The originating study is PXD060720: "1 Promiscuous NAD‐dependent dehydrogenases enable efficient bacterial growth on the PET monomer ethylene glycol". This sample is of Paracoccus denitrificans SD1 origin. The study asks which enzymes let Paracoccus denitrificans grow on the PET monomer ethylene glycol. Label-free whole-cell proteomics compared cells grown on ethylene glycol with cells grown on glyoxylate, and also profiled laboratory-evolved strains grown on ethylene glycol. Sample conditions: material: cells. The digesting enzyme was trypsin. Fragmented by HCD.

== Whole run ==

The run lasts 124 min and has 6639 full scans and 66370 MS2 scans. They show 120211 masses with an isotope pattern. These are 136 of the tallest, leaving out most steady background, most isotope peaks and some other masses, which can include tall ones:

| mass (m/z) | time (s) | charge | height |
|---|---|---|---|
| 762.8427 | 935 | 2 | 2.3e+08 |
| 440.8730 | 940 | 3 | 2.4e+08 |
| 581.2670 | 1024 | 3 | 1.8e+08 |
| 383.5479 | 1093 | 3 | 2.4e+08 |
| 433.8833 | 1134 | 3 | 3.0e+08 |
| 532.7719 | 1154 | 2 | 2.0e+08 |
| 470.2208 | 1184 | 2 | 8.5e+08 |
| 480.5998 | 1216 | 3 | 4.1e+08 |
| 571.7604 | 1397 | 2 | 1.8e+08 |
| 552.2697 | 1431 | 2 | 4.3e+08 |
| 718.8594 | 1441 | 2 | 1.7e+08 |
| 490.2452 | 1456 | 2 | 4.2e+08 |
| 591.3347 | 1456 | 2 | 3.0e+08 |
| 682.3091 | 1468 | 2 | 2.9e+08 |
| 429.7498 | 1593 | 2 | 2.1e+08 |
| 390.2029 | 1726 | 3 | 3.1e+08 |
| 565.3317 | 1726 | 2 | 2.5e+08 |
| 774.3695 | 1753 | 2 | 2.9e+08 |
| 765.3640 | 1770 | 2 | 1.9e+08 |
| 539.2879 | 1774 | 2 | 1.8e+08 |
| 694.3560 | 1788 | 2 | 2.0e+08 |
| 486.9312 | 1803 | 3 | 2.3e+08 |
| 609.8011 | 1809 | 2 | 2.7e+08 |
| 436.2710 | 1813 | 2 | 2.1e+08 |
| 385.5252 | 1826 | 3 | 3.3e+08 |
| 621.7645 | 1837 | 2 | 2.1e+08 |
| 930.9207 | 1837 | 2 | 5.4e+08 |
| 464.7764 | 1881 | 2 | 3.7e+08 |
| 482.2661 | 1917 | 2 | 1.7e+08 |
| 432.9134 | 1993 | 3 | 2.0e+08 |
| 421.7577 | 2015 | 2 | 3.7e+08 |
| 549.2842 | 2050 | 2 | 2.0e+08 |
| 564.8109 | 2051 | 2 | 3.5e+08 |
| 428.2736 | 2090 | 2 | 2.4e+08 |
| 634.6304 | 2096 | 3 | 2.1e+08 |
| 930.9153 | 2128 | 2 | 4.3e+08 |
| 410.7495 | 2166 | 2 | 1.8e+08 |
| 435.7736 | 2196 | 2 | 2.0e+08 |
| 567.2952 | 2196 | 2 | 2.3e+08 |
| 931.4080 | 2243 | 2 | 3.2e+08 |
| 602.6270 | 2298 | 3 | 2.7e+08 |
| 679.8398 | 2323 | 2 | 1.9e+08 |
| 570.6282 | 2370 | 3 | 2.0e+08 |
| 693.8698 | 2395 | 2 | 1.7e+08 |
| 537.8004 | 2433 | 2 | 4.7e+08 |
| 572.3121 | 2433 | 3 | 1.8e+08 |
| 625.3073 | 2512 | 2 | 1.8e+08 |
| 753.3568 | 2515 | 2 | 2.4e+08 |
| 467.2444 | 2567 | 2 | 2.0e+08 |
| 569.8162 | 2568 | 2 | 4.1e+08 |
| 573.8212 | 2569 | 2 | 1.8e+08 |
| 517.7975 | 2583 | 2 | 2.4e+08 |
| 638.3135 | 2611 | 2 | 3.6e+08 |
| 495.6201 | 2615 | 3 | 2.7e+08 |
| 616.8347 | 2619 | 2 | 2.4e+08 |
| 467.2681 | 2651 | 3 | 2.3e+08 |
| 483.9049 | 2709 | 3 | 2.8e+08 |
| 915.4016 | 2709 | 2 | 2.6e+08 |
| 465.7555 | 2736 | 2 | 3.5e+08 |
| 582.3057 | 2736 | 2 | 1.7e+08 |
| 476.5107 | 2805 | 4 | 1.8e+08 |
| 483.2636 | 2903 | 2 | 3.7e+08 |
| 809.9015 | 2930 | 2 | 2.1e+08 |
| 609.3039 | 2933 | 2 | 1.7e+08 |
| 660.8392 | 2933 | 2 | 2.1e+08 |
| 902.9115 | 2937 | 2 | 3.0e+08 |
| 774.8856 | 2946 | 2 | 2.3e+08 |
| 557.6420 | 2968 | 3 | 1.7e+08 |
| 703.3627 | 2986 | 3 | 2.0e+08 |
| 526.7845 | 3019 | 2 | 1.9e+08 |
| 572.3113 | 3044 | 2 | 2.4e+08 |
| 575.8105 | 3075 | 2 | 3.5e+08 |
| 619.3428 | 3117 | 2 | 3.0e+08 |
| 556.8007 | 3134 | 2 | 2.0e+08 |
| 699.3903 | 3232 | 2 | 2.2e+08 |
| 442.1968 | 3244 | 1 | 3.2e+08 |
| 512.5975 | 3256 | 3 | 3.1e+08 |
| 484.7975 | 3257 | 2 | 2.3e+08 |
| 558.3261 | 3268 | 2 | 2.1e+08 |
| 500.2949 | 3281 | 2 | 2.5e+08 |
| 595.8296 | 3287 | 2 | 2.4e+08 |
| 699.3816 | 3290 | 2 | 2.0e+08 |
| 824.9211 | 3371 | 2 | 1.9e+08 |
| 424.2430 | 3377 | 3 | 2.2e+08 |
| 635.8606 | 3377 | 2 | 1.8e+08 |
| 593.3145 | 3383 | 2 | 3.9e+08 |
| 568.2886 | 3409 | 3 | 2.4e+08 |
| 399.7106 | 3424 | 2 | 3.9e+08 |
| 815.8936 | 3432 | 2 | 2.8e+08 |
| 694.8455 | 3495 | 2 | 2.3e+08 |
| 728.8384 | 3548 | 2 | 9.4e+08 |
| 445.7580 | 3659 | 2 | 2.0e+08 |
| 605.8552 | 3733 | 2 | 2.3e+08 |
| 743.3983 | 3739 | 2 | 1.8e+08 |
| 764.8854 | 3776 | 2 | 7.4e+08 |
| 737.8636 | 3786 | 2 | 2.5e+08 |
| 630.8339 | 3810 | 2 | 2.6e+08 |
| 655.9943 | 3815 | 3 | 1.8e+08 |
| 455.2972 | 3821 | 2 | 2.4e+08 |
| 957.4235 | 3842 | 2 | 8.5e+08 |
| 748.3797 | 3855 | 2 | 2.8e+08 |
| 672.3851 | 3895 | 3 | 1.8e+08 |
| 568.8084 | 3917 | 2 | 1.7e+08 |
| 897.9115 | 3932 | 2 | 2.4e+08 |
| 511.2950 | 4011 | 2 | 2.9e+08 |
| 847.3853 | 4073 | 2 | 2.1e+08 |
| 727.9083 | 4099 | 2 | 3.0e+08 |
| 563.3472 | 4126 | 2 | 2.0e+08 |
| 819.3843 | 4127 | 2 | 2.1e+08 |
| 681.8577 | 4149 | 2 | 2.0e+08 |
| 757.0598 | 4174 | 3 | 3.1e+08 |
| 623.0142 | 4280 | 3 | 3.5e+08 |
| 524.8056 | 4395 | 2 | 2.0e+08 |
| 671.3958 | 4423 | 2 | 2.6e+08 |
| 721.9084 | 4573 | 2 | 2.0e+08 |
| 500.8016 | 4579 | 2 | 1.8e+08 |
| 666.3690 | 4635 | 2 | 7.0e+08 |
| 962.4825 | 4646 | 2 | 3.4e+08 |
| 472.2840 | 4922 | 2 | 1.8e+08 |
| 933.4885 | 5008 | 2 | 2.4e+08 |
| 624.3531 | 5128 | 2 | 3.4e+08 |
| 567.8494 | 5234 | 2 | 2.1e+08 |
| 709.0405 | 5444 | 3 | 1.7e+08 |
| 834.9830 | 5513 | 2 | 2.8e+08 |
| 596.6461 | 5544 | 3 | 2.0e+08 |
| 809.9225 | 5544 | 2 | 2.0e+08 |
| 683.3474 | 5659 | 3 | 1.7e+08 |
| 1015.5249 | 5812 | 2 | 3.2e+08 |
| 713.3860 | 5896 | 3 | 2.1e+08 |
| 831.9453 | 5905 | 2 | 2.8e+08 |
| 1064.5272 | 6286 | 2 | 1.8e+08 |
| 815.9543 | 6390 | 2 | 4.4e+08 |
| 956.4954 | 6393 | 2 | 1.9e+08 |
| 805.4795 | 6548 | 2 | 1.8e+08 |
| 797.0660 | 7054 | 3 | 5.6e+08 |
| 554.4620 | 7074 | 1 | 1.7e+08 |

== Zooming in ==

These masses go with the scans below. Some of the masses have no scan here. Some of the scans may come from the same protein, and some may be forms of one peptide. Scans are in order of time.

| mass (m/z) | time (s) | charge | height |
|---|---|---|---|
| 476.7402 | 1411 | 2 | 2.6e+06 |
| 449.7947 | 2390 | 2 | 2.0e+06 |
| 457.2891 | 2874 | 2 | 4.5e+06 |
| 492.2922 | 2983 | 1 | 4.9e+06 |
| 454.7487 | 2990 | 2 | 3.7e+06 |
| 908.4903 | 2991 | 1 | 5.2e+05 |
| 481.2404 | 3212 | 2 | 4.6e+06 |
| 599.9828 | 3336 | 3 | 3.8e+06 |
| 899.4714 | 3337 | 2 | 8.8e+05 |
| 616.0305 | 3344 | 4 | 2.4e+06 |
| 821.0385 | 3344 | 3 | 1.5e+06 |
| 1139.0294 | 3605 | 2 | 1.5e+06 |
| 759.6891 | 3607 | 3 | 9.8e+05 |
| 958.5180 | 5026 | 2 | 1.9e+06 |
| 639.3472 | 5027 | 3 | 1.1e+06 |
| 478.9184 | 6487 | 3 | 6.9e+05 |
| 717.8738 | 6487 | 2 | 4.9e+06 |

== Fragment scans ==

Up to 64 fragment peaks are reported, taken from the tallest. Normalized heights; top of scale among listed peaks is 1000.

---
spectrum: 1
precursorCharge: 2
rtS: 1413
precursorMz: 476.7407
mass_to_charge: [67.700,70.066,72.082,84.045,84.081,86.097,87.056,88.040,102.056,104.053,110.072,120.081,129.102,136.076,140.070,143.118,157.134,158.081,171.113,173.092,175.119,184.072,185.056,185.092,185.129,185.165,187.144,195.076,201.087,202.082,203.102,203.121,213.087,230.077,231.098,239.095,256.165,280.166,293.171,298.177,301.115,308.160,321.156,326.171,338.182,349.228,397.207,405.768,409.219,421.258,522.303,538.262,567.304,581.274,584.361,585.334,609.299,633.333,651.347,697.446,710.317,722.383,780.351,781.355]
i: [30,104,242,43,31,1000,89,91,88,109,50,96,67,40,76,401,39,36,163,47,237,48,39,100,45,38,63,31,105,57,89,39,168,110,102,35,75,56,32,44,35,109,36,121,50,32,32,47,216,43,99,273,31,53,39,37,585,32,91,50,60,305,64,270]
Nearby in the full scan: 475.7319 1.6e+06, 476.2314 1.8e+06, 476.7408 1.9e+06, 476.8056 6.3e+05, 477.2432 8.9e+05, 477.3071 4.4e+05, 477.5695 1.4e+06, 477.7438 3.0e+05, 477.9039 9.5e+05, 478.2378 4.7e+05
Labelled peaks: 175.119 [y1 +R] | 338.182 [y2 +Y] | 409.219 [y3 +A] | 538.262 [y4 +E] | 609.299 [y5 +A] | 722.383 [y6 +I] | 231.098 [b2 +ET] | 321.156 [y2-NH3] | 213.087 [b2-H2O] | 326.171 [b3-H2O] | 397.207 [b4-H2O] | 102.056 [a1] | 203.102 [a2] | 157.134 [int. IA-CO] | 173.092 [int. AE-CO] | 185.129 [int. IA] | 201.087 [int. AE] | 84.045 [Imm-E-H2O] | 86.097 [Imm-L/I] | 136.076 [Imm-Y]
Putative IDs:
* ETIAEAYR - secure, 99%

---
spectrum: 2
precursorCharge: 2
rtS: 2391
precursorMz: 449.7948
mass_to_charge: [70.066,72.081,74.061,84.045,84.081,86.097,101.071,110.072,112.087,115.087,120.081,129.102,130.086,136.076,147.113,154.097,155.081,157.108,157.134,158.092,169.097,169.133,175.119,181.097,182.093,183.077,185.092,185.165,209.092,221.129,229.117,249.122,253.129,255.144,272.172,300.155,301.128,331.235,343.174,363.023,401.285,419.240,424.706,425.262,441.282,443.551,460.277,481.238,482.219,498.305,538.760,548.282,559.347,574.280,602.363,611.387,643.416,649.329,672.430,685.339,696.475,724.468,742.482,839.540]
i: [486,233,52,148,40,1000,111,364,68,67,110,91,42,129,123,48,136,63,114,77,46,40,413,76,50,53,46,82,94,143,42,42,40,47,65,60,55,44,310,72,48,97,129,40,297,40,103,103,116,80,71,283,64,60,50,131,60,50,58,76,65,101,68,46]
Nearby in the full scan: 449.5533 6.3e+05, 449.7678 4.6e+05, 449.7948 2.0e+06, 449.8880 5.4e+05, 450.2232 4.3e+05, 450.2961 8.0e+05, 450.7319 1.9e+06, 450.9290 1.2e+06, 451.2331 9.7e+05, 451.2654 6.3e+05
Labelled peaks: 175.119 [y1 +R] | 401.285 [y3 +LI] | 643.416 [y5 +LE] | 742.482 [y6 +V] | 498.305 [b4] | 611.387 [b5 +L] | 724.468 [b6 +I] | 157.108 [y1-H2O] | 158.092 [y1-NH3] | 696.475 [a6] | 441.282 [precursor-NH3++] | 72.081 [Imm-V] | 84.045 [Imm-E-H2O] | 86.097 [Imm-L/I] | 112.087 [Imm-R-NH3]
Putative IDs:
* RVLELIR - outside chance, 35%
* RVIEIIR - outside chance, 35%
* RVLEILR - outside chance, 15%
* RVIELLR - outside chance, 10%
Leucine and isoleucine cannot be told apart here.

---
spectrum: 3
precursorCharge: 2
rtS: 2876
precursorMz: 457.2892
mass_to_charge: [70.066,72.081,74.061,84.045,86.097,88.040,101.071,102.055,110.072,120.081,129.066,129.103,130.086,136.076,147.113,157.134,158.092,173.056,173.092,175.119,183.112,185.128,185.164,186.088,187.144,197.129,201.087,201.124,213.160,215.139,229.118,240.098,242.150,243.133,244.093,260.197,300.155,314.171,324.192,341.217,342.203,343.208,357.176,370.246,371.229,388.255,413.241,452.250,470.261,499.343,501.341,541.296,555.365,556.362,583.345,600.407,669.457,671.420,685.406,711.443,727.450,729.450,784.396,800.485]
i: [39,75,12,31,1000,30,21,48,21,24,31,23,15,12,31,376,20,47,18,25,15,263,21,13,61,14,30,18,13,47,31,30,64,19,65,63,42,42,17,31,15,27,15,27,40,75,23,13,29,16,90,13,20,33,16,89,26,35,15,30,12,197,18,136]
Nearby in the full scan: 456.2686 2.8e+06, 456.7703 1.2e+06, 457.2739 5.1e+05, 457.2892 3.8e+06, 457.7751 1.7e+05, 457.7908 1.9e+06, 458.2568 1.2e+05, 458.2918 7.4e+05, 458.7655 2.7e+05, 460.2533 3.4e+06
Labelled peaks: 147.113 [y1 +K] | 260.197 [y2 +L] | 388.255 [y3 +Q] | 501.341 [y4 +I] | 600.407 [y5 +V] | 729.450 [y6 +E] | 800.485 [y7 +A] | 185.128 [b2 +LA] | 314.171 [b3 +E] | 413.241 [b4 +V] | 129.103 [y1-H2O] | 130.086 [y1-NH3] | 370.246 [y3-H2O] | 371.229 [y3-NH3] | 711.443 [y6-H2O] | 157.134 [a2] | 173.092 [int. AE-CO] | 185.164 [int. VI-CO] | 201.087 [int. AE] | 201.124 [int. EV-CO] | 213.160 [int. VI] | 229.118 [int. EV] | 242.150 [int. IQ] | 300.155 [int. AEV] | 324.192 [int. EVI-H2O] | 341.217 [int. VIQ] | 342.203 [int. EVI] | 470.261 [int. EVIQ] | 72.081 [Imm-V] | 84.045 [Imm-E-H2O] | 86.097 [Imm-L/I] | 101.071 [Imm-Q] | 102.055 [Imm-E]
Putative IDs:
* LAEVIQLK - secure, 99%

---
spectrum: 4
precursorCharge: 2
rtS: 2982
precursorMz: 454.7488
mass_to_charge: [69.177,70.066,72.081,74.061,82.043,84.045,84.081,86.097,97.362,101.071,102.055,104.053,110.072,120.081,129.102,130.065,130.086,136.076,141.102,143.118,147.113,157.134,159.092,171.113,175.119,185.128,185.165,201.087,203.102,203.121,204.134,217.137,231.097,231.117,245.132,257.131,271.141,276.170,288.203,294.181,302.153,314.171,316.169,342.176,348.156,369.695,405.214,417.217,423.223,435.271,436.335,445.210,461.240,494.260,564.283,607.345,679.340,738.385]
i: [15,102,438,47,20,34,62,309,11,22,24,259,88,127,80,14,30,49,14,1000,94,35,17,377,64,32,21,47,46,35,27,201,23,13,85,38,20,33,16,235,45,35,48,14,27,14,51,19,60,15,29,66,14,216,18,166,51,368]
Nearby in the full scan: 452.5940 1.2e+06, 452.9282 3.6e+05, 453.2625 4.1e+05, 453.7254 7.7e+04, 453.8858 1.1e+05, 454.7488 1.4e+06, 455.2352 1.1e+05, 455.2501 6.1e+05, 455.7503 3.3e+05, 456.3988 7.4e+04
Labelled peaks: 147.113 [y1 +K] | 294.181 [y2 +F] | 423.223 [y3 +E] | 494.260 [y4 +A] | 607.345 [y5 +I] | 738.385 [y6 +M] | 369.695 [y6++] | 171.113 [b2 +AV] | 302.153 [b3 +M] | 129.102 [y1-H2O] | 130.086 [y1-NH3] | 276.170 [y2-H2O] | 405.214 [y3-H2O] | 143.118 [a2] | 157.134 [int. IA-CO] | 185.128 [int. IA] | 201.087 [int. AE] | 203.121 [int. VM-CO] | 217.137 [int. MI-CO] | 231.117 [int. VM] | 245.132 [int. MI] | 314.171 [int. IAE] | 316.169 [int. MIA] | 348.156 [int. AEF] | 445.210 [int. MIAE] | 461.240 [int. IAEF] | 72.081 [Imm-V] | 84.045 [Imm-E-H2O] | 84.081 [Imm-K-NH3] | 86.097 [Imm-L/I] | 102.055 [Imm-E] | 104.053 [Imm-M] | 120.081 [Imm-F]
Putative IDs:
* AVMIAEFK - secure, 99%

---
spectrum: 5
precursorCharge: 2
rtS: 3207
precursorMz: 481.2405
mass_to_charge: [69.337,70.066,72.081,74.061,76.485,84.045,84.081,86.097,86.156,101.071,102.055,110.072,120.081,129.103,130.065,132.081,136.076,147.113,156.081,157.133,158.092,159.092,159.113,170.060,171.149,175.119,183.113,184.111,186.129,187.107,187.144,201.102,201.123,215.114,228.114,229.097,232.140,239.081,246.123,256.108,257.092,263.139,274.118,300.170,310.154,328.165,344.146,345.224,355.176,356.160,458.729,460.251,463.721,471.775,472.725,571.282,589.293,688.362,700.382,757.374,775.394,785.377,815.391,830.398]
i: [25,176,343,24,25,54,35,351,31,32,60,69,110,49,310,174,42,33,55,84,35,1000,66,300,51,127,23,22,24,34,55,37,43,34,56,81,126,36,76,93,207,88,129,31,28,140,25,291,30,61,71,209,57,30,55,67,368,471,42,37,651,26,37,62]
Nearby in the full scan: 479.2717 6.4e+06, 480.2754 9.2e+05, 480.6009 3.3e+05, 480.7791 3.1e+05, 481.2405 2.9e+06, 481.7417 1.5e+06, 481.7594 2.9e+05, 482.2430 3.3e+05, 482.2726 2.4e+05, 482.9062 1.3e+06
Labelled peaks: 175.119 [y1 +R] | 232.140 [y2 +G] | 345.224 [y3 +L] | 460.251 [y4 +D] | 589.293 [y5 +E] | 688.362 [y6 +V] | 775.394 [y7 +S] | 274.118 [b2 +WS] | 158.092 [y1-NH3] | 215.114 [y2-NH3] | 571.282 [y5-H2O] | 256.108 [b2-H2O] | 355.176 [b3-H2O] | 246.123 [a2] | 472.725 [precursor-NH3++] | 159.113 [int. SV-CO] | 187.107 [int. SV] | 344.146 [int. VED] | 72.081 [Imm-V] | 84.045 [Imm-E-H2O] | 86.097 [Imm-L/I] | 102.055 [Imm-E] | 159.092 [Imm-W]
Putative IDs:
* WSVEDLGR - secure, 99%

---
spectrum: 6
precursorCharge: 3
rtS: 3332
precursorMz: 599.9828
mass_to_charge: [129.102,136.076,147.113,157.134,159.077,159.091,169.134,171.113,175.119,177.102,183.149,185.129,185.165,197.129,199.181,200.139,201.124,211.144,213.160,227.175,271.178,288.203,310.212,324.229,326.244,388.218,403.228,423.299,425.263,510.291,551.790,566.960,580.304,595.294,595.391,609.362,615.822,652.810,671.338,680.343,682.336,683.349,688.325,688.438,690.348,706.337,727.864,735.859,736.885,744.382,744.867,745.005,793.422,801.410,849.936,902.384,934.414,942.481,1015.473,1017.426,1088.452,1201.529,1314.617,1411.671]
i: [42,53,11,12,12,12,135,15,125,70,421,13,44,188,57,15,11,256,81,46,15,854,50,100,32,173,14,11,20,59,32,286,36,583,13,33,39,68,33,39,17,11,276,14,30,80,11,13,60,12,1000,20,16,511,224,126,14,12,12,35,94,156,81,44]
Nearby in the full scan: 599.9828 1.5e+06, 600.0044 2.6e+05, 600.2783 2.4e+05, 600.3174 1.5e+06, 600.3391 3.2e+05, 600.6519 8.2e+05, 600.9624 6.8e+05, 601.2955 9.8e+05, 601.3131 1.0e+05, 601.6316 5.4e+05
Labelled peaks: 175.119 [y1 +R] | 288.203 [y2 +I] | 403.228 [y3 +D] | 690.348 [y6 +SAE] | 934.414 [y8 +DE] | 595.294 [y10++ +VR] | 652.810 [y11++ +D] | 688.325 [y12++ +A] | 744.867 [y13++ +L] | 801.410 [y14++ +I] | 849.936 [y15++ +P] | 566.960 [y15+++] | 197.129 [b2 +VP] | 310.212 [b3 +I] | 423.299 [b4 +L] | 609.362 [b6 +AD] | 271.178 [y2-NH3] | 735.859 [y13-H2O++] | 169.134 [a2] | 157.134 [int. LA-CO] | 159.077 [int. SA] | 183.149 [int. PI-CO] | 185.129 [int. LA] | 199.181 [int. IL-CO] | 211.144 [int. PI] | 227.175 [int. IL] | 324.229 [int. PIL] | 510.291 [int. PILAD]
Putative IDs:
* VPILADVRDESAEDIR - secure, 99%

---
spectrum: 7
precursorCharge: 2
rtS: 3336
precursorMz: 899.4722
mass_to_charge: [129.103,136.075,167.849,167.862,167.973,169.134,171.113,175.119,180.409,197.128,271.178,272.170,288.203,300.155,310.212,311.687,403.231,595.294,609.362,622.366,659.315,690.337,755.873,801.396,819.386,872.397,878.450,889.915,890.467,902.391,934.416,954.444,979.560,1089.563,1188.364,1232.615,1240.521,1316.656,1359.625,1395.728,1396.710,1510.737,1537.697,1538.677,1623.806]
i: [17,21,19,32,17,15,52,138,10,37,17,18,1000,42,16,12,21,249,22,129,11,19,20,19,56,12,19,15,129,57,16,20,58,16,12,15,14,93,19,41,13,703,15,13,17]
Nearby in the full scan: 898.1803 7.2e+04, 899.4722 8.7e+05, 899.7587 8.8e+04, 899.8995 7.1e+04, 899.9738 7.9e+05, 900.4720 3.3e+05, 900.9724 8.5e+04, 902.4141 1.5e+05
Same neutral mass as scan 6, at another charge and at about the same time. Recurring here: that scan's b3, b6, y1, y2, y3, y6, y8 and y10++.
Labelled peaks: 175.119 [y1 +R] | 288.203 [y2 +I] | 403.231 [y3 +D] | 690.337 [y6 +SAE] | 819.386 [y7 +E] | 934.416 [y8 +D] | 595.294 [y10++ +VR] | 197.128 [b2 +VP] | 310.212 [b3 +I] | 609.362 [b6 +LAD] | 979.560 [b9 +VRD] | 1395.728 [b13] | 1510.737 [b14 +D] | 755.873 [b14++] | 1623.806 [b15 +I] | 271.178 [y2-NH3] | 169.134 [a2] | 890.467 [precursor-H2O++] | 300.155 [int. LAD]
Putative IDs:
* VPILADVRDESAEDIR - secure, 99%

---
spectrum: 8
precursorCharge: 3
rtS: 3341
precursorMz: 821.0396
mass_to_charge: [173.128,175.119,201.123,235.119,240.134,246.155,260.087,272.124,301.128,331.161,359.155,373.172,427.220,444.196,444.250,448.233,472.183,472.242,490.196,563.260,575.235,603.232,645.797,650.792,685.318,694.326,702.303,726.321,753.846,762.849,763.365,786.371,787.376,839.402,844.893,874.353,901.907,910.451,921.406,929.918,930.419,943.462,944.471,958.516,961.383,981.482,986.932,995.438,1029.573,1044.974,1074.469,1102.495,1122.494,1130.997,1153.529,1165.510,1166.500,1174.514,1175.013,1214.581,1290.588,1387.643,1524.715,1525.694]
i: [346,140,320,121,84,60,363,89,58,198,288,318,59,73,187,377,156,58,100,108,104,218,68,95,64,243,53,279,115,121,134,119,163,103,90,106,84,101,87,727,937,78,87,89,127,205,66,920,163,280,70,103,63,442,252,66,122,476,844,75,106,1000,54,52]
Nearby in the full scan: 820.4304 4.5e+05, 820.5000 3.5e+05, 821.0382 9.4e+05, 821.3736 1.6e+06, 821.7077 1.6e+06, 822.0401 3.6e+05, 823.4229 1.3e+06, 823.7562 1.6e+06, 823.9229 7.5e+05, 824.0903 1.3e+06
Labelled peaks: 175.119 [y1 +R] | 246.155 [y2 +A] | 448.233 [y4 +AM] | 563.260 [y5 +D] | 726.321 [y6 +Y] | 839.402 [y7 +I] | 910.451 [y8 +A] | 981.482 [y9 +A] | 1153.529 [y11 +GD] | 1290.588 [y12 +H] | 645.797 [y12++] | 1387.643 [y13 +P] | 694.326 [y13++] | 762.849 [y14++ +H] | 929.918 [y17++ +GNY] | 995.438 [y18++ +M] | 1044.974 [y19++ +V] | 1102.495 [y20++ +D] | 1130.997 [y21++ +G] | 1174.514 [y22++ +S] | 201.123 [b2 +IS] | 373.172 [b4 +GD] | 472.242 [b5 +V] | 1074.469 [b10] | 685.318 [y13-H2O++] | 753.846 [y14-H2O++] | 921.406 [y17-NH3++] | 986.932 [y18-NH3++] | 1165.510 [y22-H2O++] | 240.134 [b3-H2O] | 173.128 [a2] | 235.119 [int. HP] | 260.087 [int. SGD] | 272.124 [int. GDV] | 301.128 [int. YH] | 359.155 [int. SGDV] | 930.419 [y17++ isotope] | 1175.013 [y22++ isotope]
Putative IDs:
* ISGDVMGNYHPHGDAAIYDAMAR - secure, 99%

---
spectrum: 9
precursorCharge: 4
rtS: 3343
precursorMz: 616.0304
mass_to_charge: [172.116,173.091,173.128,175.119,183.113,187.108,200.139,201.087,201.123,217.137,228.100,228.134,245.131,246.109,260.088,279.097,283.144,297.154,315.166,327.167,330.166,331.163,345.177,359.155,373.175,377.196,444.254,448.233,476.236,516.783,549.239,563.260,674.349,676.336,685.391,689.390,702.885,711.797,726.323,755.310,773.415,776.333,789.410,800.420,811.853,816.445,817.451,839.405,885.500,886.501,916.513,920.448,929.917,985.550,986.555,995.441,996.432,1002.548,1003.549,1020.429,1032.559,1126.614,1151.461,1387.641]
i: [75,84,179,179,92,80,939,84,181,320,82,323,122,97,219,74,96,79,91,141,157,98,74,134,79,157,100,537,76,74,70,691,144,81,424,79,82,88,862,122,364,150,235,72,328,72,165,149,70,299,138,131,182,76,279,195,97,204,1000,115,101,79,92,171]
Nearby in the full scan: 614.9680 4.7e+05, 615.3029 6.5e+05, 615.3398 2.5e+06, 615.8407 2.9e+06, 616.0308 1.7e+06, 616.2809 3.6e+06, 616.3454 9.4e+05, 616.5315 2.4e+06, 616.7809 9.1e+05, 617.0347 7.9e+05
The same neutral mass as scan 8, at another charge and at about the same time. Recurring here: that scan's y1, y4, y5, y6, y7, y13, y17++ and y18++.
Labelled peaks: 175.119 [y1 +R] | 377.196 [y3 +MA] | 448.233 [y4 +A] | 563.260 [y5 +D] | 726.323 [y6 +Y] | 839.405 [y7 +I] | 1387.641 [y13] | 929.917 [y17++] | 995.441 [y18++ +M] | 201.123 [b2 +IS] | 373.175 [b4 +GD] | 776.333 [b15++] | 811.853 [b16++ +A] | 183.113 [b2-H2O] | 173.128 [a2] | 345.177 [a4] | 260.088 [int. SGD] | 359.155 [int. SGDV] | 549.239 [int. PHGDAA]
Putative IDs:
* ISGDVMGNYHPHGDAAIYDAMAR - secure, 99%
Likely interfering peptide: NISVQVIDDVK [z=2] - 228.134 [b2] | 315.166 [b3] | 476.236 [y4] | 816.445 [y7] | 1002.548 [y9]

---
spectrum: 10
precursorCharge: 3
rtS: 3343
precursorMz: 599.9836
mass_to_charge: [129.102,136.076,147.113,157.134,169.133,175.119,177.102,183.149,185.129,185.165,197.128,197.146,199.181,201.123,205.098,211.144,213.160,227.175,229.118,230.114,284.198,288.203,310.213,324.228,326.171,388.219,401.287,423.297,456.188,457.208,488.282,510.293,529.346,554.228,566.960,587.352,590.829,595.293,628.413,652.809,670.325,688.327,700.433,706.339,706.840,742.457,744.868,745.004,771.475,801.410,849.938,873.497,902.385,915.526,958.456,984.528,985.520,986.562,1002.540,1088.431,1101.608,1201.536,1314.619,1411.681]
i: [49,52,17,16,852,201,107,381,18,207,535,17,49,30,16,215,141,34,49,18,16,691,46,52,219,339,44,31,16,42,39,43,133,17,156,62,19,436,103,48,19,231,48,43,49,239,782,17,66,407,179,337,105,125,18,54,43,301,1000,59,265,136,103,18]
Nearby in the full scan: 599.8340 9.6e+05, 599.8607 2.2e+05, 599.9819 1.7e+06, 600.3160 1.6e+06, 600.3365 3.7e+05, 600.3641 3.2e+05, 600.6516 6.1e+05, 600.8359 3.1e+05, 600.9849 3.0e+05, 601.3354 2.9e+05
Same neutral mass as scan 7, in a different charge state and at about the same time. Shared peaks include scan 7's b2, b3, y1, y2 and y10++.
Labelled peaks: 175.119 [y1 +R] | 288.203 [y2 +I] | 595.293 [y10++] | 652.809 [y11++ +D] | 688.327 [y12++ +A] | 744.868 [y13++ +L] | 801.410 [y14++ +I] | 849.938 [y15++ +P] | 566.960 [y15+++] | 197.128 [b2 +VP] | 310.213 [b3 +I] | 423.297 [b4 +L] | 169.133 [a2] | 157.134 [int. LA-CO] | 183.149 [int. PI-CO] | 185.129 [int. LA] | 199.181 [int. IL-CO] | 201.123 [int. DI-CO] | 211.144 [int. PI] | 227.175 [int. IL] | 229.118 [int. DI] | 324.228 [int. PIL] | 510.293 [int. PILAD]
Putative IDs:
* VPILADVRDESAEDIR - secure, 99%

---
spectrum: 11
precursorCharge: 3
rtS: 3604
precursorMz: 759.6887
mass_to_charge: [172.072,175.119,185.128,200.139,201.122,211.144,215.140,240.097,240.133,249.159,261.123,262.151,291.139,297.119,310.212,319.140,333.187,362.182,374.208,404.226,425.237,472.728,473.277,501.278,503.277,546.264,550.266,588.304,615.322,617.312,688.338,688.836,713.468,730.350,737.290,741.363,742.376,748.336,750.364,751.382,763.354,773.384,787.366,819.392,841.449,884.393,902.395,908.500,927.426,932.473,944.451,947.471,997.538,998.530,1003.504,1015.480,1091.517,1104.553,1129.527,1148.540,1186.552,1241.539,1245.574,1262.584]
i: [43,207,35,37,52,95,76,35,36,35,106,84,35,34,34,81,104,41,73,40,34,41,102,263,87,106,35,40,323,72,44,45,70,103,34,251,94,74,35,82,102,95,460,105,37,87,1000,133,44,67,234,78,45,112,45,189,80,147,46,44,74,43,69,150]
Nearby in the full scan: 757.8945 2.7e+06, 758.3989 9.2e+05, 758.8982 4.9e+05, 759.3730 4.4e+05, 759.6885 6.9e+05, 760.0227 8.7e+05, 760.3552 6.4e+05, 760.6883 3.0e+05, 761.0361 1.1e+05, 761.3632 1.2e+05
Labelled peaks: 175.119 [y1 +R] | 262.151 [y2 +S] | 333.187 [y3 +A] | 404.226 [y4 +A] | 501.278 [y5 +P] | 615.322 [y6 +N] | 730.350 [y7 +D] | 787.366 [y8 +G] | 902.395 [y9 +D] | 1015.480 [y10 +I] | 1129.527 [y11 +N] | 1186.552 [y12 +G] | 261.123 [b2 +YP] | 374.208 [b3 +L] | 473.277 [b4 +V] | 588.304 [b5 +D] | 773.384 [b7 +GQ] | 944.451 [b9 +GN] | 1091.517 [b10 +F] | 1148.540 [b11 +G] | 1262.584 [b12 +N] | 884.393 [y9-H2O] | 927.426 [b9-NH3] | 172.072 [int. GN] | 211.144 [int. PL] | 240.133 [int. PAA] | 310.212 [int. PLV] | 319.140 [int. GNF] | 425.237 [int. PLVD]
Putative IDs:
* YPLVDGQGNFGNIDGDNPAASR - secure, 98%

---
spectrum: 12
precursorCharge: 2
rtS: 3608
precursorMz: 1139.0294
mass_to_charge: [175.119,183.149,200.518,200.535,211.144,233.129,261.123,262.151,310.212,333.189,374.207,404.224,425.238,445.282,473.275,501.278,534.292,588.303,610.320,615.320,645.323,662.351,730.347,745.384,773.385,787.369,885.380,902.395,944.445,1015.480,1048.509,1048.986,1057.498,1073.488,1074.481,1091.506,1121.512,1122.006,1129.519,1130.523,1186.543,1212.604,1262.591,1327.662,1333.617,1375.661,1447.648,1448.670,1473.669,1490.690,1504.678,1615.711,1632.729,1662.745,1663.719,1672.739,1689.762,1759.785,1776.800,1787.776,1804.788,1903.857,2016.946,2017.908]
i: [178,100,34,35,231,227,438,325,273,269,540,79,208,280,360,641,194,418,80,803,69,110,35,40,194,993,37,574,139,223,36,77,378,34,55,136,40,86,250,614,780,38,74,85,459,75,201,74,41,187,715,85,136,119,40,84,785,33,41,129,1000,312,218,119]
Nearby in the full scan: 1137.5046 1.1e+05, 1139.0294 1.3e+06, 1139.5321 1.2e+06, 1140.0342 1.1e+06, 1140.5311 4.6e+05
Same neutral mass as scan 11, in a different charge state and at about the same time. Shared peaks include scan 11's y5, y6, y7, y8, y9, y10, y11 and y12.
Labelled peaks: 175.119 [y1 +R] | 262.151 [y2 +S] | 333.189 [y3 +A] | 404.224 [y4 +A] | 501.278 [y5 +P] | 615.320 [y6 +N] | 730.347 [y7 +D] | 787.369 [y8 +G] | 902.395 [y9 +D] | 1015.480 [y10 +I] | 1129.519 [y11 +N] | 1186.543 [y12 +G] | 1333.617 [y13 +F] | 1447.648 [y14 +N] | 1504.678 [y15 +G] | 1632.729 [y16 +Q] | 1689.762 [y17 +G] | 1804.788 [y18 +D] | 1903.857 [y19 +V] | 2016.946 [y20 +L] | 1057.498 [y21++ +P] | 261.123 [b2 +YP] | 374.207 [b3 +L] | 473.275 [b4 +V] | 588.303 [b5 +D] | 645.323 [b6 +G] | 773.385 [b7 +Q] | 944.445 [b9 +GN] | 1091.506 [b10 +F] | 1262.591 [b12 +GN] | 1375.661 [b13 +I] | 1490.690 [b14 +D] | 1662.745 [b16 +GD] | 1615.711 [y16-NH3] | 1672.739 [y17-NH3] | 1048.986 [y21-NH3++] | 1074.481 [b10-NH3] | 1473.669 [b14-NH3] | 233.129 [a2] | 445.282 [a4] | 745.384 [a7] | 1130.523 [precursor-NH3++] | 183.149 [int. PL-CO] | 211.144 [int. PL] | 310.212 [int. PLV] | 425.238 [int. PLVD] | 610.320 [int. PLVDGQ]
Putative IDs:
* YPLVDGQGNFGNIDGDNPAASR - secure, 99%

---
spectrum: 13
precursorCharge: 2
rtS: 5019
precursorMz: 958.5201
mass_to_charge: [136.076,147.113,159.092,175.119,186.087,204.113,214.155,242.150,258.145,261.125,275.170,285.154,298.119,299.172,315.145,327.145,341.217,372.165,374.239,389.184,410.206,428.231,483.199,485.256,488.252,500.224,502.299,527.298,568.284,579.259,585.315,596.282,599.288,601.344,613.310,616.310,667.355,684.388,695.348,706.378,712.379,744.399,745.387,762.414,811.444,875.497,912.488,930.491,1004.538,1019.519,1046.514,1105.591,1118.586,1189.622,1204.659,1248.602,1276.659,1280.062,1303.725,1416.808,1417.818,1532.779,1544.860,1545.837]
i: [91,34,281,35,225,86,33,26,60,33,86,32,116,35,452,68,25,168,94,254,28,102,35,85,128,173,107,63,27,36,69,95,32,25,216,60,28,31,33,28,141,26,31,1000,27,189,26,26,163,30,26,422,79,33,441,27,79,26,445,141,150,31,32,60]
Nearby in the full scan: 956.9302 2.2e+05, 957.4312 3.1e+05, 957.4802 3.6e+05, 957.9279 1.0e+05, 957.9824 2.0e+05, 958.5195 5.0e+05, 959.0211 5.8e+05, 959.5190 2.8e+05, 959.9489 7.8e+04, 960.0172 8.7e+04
Labelled peaks: 147.113 [y1 +K] | 275.170 [y2 +Q] | 374.239 [y3 +V] | 502.299 [y4 +Q] | 762.414 [y6 +PY] | 875.497 [y7 +I] | 1004.538 [y8 +E] | 1105.591 [y9 +T] | 1204.659 [y10 +V] | 1303.725 [y11 +V] | 1416.808 [y12 +I] | 1544.860 [y13 +Q] | 186.087 [b2 +GQ] | 372.165 [b3 +W] | 500.224 [b4 +Q] | 613.310 [b5 +I] | 712.379 [b6 +V] | 811.444 [b7 +V] | 912.488 [b8 +T] | 258.145 [y2-NH3] | 745.387 [y6-NH3] | 483.199 [b4-NH3] | 596.282 [b5-NH3] | 695.348 [b6-NH3] | 585.315 [a5] | 214.155 [int. QI-CO] | 242.150 [int. QI] | 261.125 [int. PY] | 315.145 [int. QW] | 341.217 [int. QIV] | 389.184 [int. PYQ] | 428.231 [int. WQI] | 488.252 [int. PYQV] | 527.298 [int. WQIV] | 616.310 [int. PYQVQ] | 136.076 [Imm-Y] | 159.092 [Imm-W] | 1417.818 [y12 isotope]
Putative IDs:
* GQWQIVVTEIPYQVQK - secure, 99%

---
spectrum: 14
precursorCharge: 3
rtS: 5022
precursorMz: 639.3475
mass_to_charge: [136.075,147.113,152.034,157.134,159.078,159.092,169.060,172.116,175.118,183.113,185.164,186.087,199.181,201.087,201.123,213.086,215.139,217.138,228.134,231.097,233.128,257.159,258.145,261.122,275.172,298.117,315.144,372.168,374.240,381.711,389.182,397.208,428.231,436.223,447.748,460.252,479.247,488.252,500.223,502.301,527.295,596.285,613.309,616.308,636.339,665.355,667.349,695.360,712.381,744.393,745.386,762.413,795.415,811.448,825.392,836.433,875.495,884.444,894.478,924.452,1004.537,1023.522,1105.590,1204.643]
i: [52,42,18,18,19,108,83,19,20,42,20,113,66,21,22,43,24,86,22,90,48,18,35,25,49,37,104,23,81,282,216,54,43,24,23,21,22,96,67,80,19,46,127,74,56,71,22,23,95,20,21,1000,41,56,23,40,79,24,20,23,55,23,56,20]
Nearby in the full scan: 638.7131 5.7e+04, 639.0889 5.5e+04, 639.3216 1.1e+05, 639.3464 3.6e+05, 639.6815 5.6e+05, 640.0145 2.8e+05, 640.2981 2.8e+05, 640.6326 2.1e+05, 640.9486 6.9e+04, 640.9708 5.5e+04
Same neutral mass as scan 13, at another charge and at about the same time. Recurring here: scan 13's y2, y3, y4, y6, y7, y8, y9 and y10.
Labelled peaks: 147.113 [y1 +K] | 275.172 [y2 +Q] | 374.240 [y3 +V] | 502.301 [y4 +Q] | 665.355 [y5 +Y] | 762.413 [y6 +P] | 381.711 [y6++] | 875.495 [y7 +I] | 1004.537 [y8 +E] | 1105.590 [y9 +T] | 1204.643 [y10 +V] | 186.087 [b2 +GQ] | 372.168 [b3 +W] | 500.223 [b4 +Q] | 613.309 [b5 +I] | 712.381 [b6 +V] | 811.448 [b7 +V] | 257.159 [y2-H2O] | 258.145 [y2-NH3] | 745.386 [y6-NH3] | 169.060 [b2-NH3] | 596.285 [b5-NH3] | 695.360 [b6-NH3] | 894.478 [b8-H2O] | 1023.522 [b9-H2O] | 183.113 [int. VT-H2O] | 201.123 [int. VT] | 213.086 [int. TE-H2O] | 228.134 [int. QV] | 231.097 [int. TE] | 233.128 [int. PY-CO] | 261.122 [int. PY] | 315.144 [int. QW] | 389.182 [int. PYQ] | 428.231 [int. WQI] | 488.252 [int. PYQV] | 527.295 [int. WQIV] | 616.308 [int. PYQVQ] | 136.075 [Imm-Y] | 159.092 [Imm-W]
Putative IDs:
* GQWQIVVTEIPYQVQK - secure, 99%

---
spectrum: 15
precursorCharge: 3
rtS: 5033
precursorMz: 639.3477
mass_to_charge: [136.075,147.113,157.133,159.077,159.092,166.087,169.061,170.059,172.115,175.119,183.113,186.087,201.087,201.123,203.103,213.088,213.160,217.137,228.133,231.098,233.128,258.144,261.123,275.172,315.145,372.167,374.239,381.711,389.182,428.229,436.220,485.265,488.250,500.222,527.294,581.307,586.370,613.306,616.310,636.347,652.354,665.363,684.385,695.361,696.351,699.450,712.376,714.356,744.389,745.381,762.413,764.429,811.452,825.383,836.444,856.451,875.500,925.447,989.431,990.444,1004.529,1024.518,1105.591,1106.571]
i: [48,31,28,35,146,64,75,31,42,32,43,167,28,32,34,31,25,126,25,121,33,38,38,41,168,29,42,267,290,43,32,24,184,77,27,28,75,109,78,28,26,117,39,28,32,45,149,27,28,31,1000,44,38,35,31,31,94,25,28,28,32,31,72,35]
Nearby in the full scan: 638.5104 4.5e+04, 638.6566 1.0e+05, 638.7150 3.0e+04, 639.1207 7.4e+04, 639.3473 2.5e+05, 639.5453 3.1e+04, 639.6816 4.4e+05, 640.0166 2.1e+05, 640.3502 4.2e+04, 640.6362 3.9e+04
Same precursor as scan 14 and at about the same time. The peaks in common include scan 14's y2, y3, y5, y6, y6++, y7, y8 and y9.
Labelled peaks: 147.113 [y1 +K] | 275.172 [y2 +Q] | 374.239 [y3 +V] | 665.363 [y5 +YQ] | 762.413 [y6 +P] | 381.711 [y6++] | 875.500 [y7 +I] | 1004.529 [y8 +E] | 1105.591 [y9 +T] | 652.354 [y11++ +VV] | 186.087 [b2 +GQ] | 372.167 [b3 +W] | 500.222 [b4 +Q] | 613.306 [b5 +I] | 712.376 [b6 +V] | 811.452 [b7 +V] | 258.144 [y2-NH3] | 485.265 [y4-NH3] | 745.381 [y6-NH3] | 764.429 [y13-NH3++] | 169.061 [b2-NH3] | 695.361 [b6-NH3] | 1024.518 [b9-NH3] | 684.385 [a6] | 183.113 [int. VT-H2O] | 201.123 [int. VT] | 203.103 [int. TE-CO] | 213.088 [int. TE-H2O] | 213.160 [int. IV] | 228.133 [int. QV] | 231.098 [int. TE] | 233.128 [int. PY-CO] | 261.123 [int. PY] | 315.145 [int. QW] | 389.182 [int. PYQ] | 428.229 [int. WQI] | 488.250 [int. PYQV] | 527.294 [int. WQIV] | 616.310 [int. PYQVQ] | 136.075 [Imm-Y] | 159.092 [Imm-W]
Putative IDs:
* GQWQIVVTEIPYQVQK - secure, 99%

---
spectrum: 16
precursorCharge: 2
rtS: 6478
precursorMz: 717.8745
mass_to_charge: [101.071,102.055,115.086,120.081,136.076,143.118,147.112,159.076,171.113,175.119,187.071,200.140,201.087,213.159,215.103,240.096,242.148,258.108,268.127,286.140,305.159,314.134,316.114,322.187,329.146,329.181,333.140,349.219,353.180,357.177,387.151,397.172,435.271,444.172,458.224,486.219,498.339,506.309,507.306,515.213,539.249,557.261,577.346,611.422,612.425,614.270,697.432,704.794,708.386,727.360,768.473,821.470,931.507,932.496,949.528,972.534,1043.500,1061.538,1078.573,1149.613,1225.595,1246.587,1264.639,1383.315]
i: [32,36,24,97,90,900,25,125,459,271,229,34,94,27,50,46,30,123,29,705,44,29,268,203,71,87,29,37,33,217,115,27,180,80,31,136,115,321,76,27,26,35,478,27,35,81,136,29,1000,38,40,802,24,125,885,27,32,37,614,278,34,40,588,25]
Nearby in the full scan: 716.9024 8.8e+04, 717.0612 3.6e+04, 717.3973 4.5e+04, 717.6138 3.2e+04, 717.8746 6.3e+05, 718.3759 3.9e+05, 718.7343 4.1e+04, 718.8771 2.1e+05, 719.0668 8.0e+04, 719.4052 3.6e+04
Labelled peaks: 175.119 [y1 +R] | 322.187 [y2 +F] | 435.271 [y3 +L] | 506.309 [y4 +A] | 577.346 [y5 +A] | 708.386 [y6 +M] | 821.470 [y7 +L] | 949.528 [y8 +Q] | 1078.573 [y9 +E] | 1149.613 [y10 +A] | 1264.639 [y11 +D] | 171.113 [b2 +AV] | 286.140 [b3 +D] | 357.177 [b4 +A] | 486.219 [b5 +E] | 727.360 [b7 +QL] | 305.159 [y2-NH3] | 932.496 [y8-NH3] | 1061.538 [y9-NH3] | 268.127 [b3-H2O] | 143.118 [a2] | 329.181 [a4] | 458.224 [a5] | 159.076 [int. DA-CO] | 187.071 [int. DA] | 201.087 [int. AE] | 215.103 [int. VD] | 240.096 [int. EQ-H2O] | 242.148 [int. QL] | 258.108 [int. EQ] | 316.114 [int. DAE] | 329.146 [int. AEQ] | 444.172 [int. DAEQ] | 101.071 [Imm-Q] | 102.055 [Imm-E] | 120.081 [Imm-F]
Putative IDs:
* AVDAEQLMAALFR - secure, 99%

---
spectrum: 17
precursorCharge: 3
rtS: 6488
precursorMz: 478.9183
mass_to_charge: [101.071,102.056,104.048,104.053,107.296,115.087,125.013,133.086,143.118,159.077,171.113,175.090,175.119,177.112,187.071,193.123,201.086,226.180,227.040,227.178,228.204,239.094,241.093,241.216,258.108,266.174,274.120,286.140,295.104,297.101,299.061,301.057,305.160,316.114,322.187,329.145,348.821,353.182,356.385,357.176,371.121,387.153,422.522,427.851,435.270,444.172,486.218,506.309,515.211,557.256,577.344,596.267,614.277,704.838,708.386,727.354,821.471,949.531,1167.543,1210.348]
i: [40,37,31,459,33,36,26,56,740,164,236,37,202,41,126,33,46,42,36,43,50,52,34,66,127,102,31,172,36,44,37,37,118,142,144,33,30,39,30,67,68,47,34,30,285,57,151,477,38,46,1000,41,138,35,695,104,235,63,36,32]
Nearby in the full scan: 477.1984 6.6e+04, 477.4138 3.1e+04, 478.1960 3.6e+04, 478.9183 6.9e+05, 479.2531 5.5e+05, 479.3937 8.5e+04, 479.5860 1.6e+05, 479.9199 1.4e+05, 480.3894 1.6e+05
Same neutral mass as scan 16, at another charge and at about the same time. Shared peaks include that scan's y1, y2, y3, y4, y5, y6, y7 and y8.
Labelled peaks: 175.119 [y1 +R] | 322.187 [y2 +F] | 435.270 [y3 +L] | 506.309 [y4 +A] | 577.344 [y5 +A] | 708.386 [y6 +M] | 821.471 [y7 +L] | 949.531 [y8 +Q] | 171.113 [b2 +AV] | 286.140 [b3 +D] | 357.176 [b4 +A] | 486.218 [b5 +E] | 614.277 [b6 +Q] | 727.354 [b7 +L] | 305.160 [y2-NH3] | 596.267 [b6-H2O] | 143.118 [a2] | 159.077 [int. DA-CO] | 187.071 [int. DA] | 201.086 [int. AE] | 258.108 [int. EQ] | 274.120 [int. MAA] | 316.114 [int. DAE] | 329.145 [int. AEQ] | 444.172 [int. DAEQ] | 101.071 [Imm-Q] | 102.056 [Imm-E] | 104.053 [Imm-M]
Putative IDs:
* AVDAEQLMAALFR - secure, 99%

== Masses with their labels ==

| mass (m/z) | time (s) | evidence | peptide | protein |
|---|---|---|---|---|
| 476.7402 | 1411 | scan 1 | ETIAEAYR | parC |
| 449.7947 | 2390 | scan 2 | RVLELIR (I or L uncertain) | parC |
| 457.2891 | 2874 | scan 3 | LAEVIQLK | parC |
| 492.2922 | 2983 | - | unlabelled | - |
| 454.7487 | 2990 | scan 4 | AVMIAEFK | parC |
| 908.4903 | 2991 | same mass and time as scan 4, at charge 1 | AVMIAEFK | parC |
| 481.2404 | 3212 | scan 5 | WSVEDLGR | parC |
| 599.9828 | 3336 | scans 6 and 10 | VPILADVRDESAEDIR | parC |
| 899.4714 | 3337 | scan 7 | VPILADVRDESAEDIR | parC |
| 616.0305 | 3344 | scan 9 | ISGDVMGNYHPHGDAAIYDAMAR | parC |
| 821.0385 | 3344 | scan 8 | ISGDVMGNYHPHGDAAIYDAMAR | parC |
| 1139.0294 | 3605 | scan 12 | YPLVDGQGNFGNIDGDNPAASR | parC |
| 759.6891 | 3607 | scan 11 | YPLVDGQGNFGNIDGDNPAASR | parC |
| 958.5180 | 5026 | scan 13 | GQWQIVVTEIPYQVQK | parC |
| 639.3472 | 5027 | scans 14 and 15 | GQWQIVVTEIPYQVQK | parC |
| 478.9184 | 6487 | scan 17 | AVDAEQLMAALFR | parC |
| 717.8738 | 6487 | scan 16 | AVDAEQLMAALFR | parC |

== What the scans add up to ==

- Scans 1, 2, 3, 4, 5, 6, 7, 8, 9, 10, 11, 12, 13, 14, 15, 16 and 17: 10 peptides of DNA topoisomerase 4 subunit A (parC, A1B539). These scans cover residues 81-103, 112-133, 240-247, 259-282, 289-296, 298-313, 322-334, 405-411 and 418-425 of its 747 residues.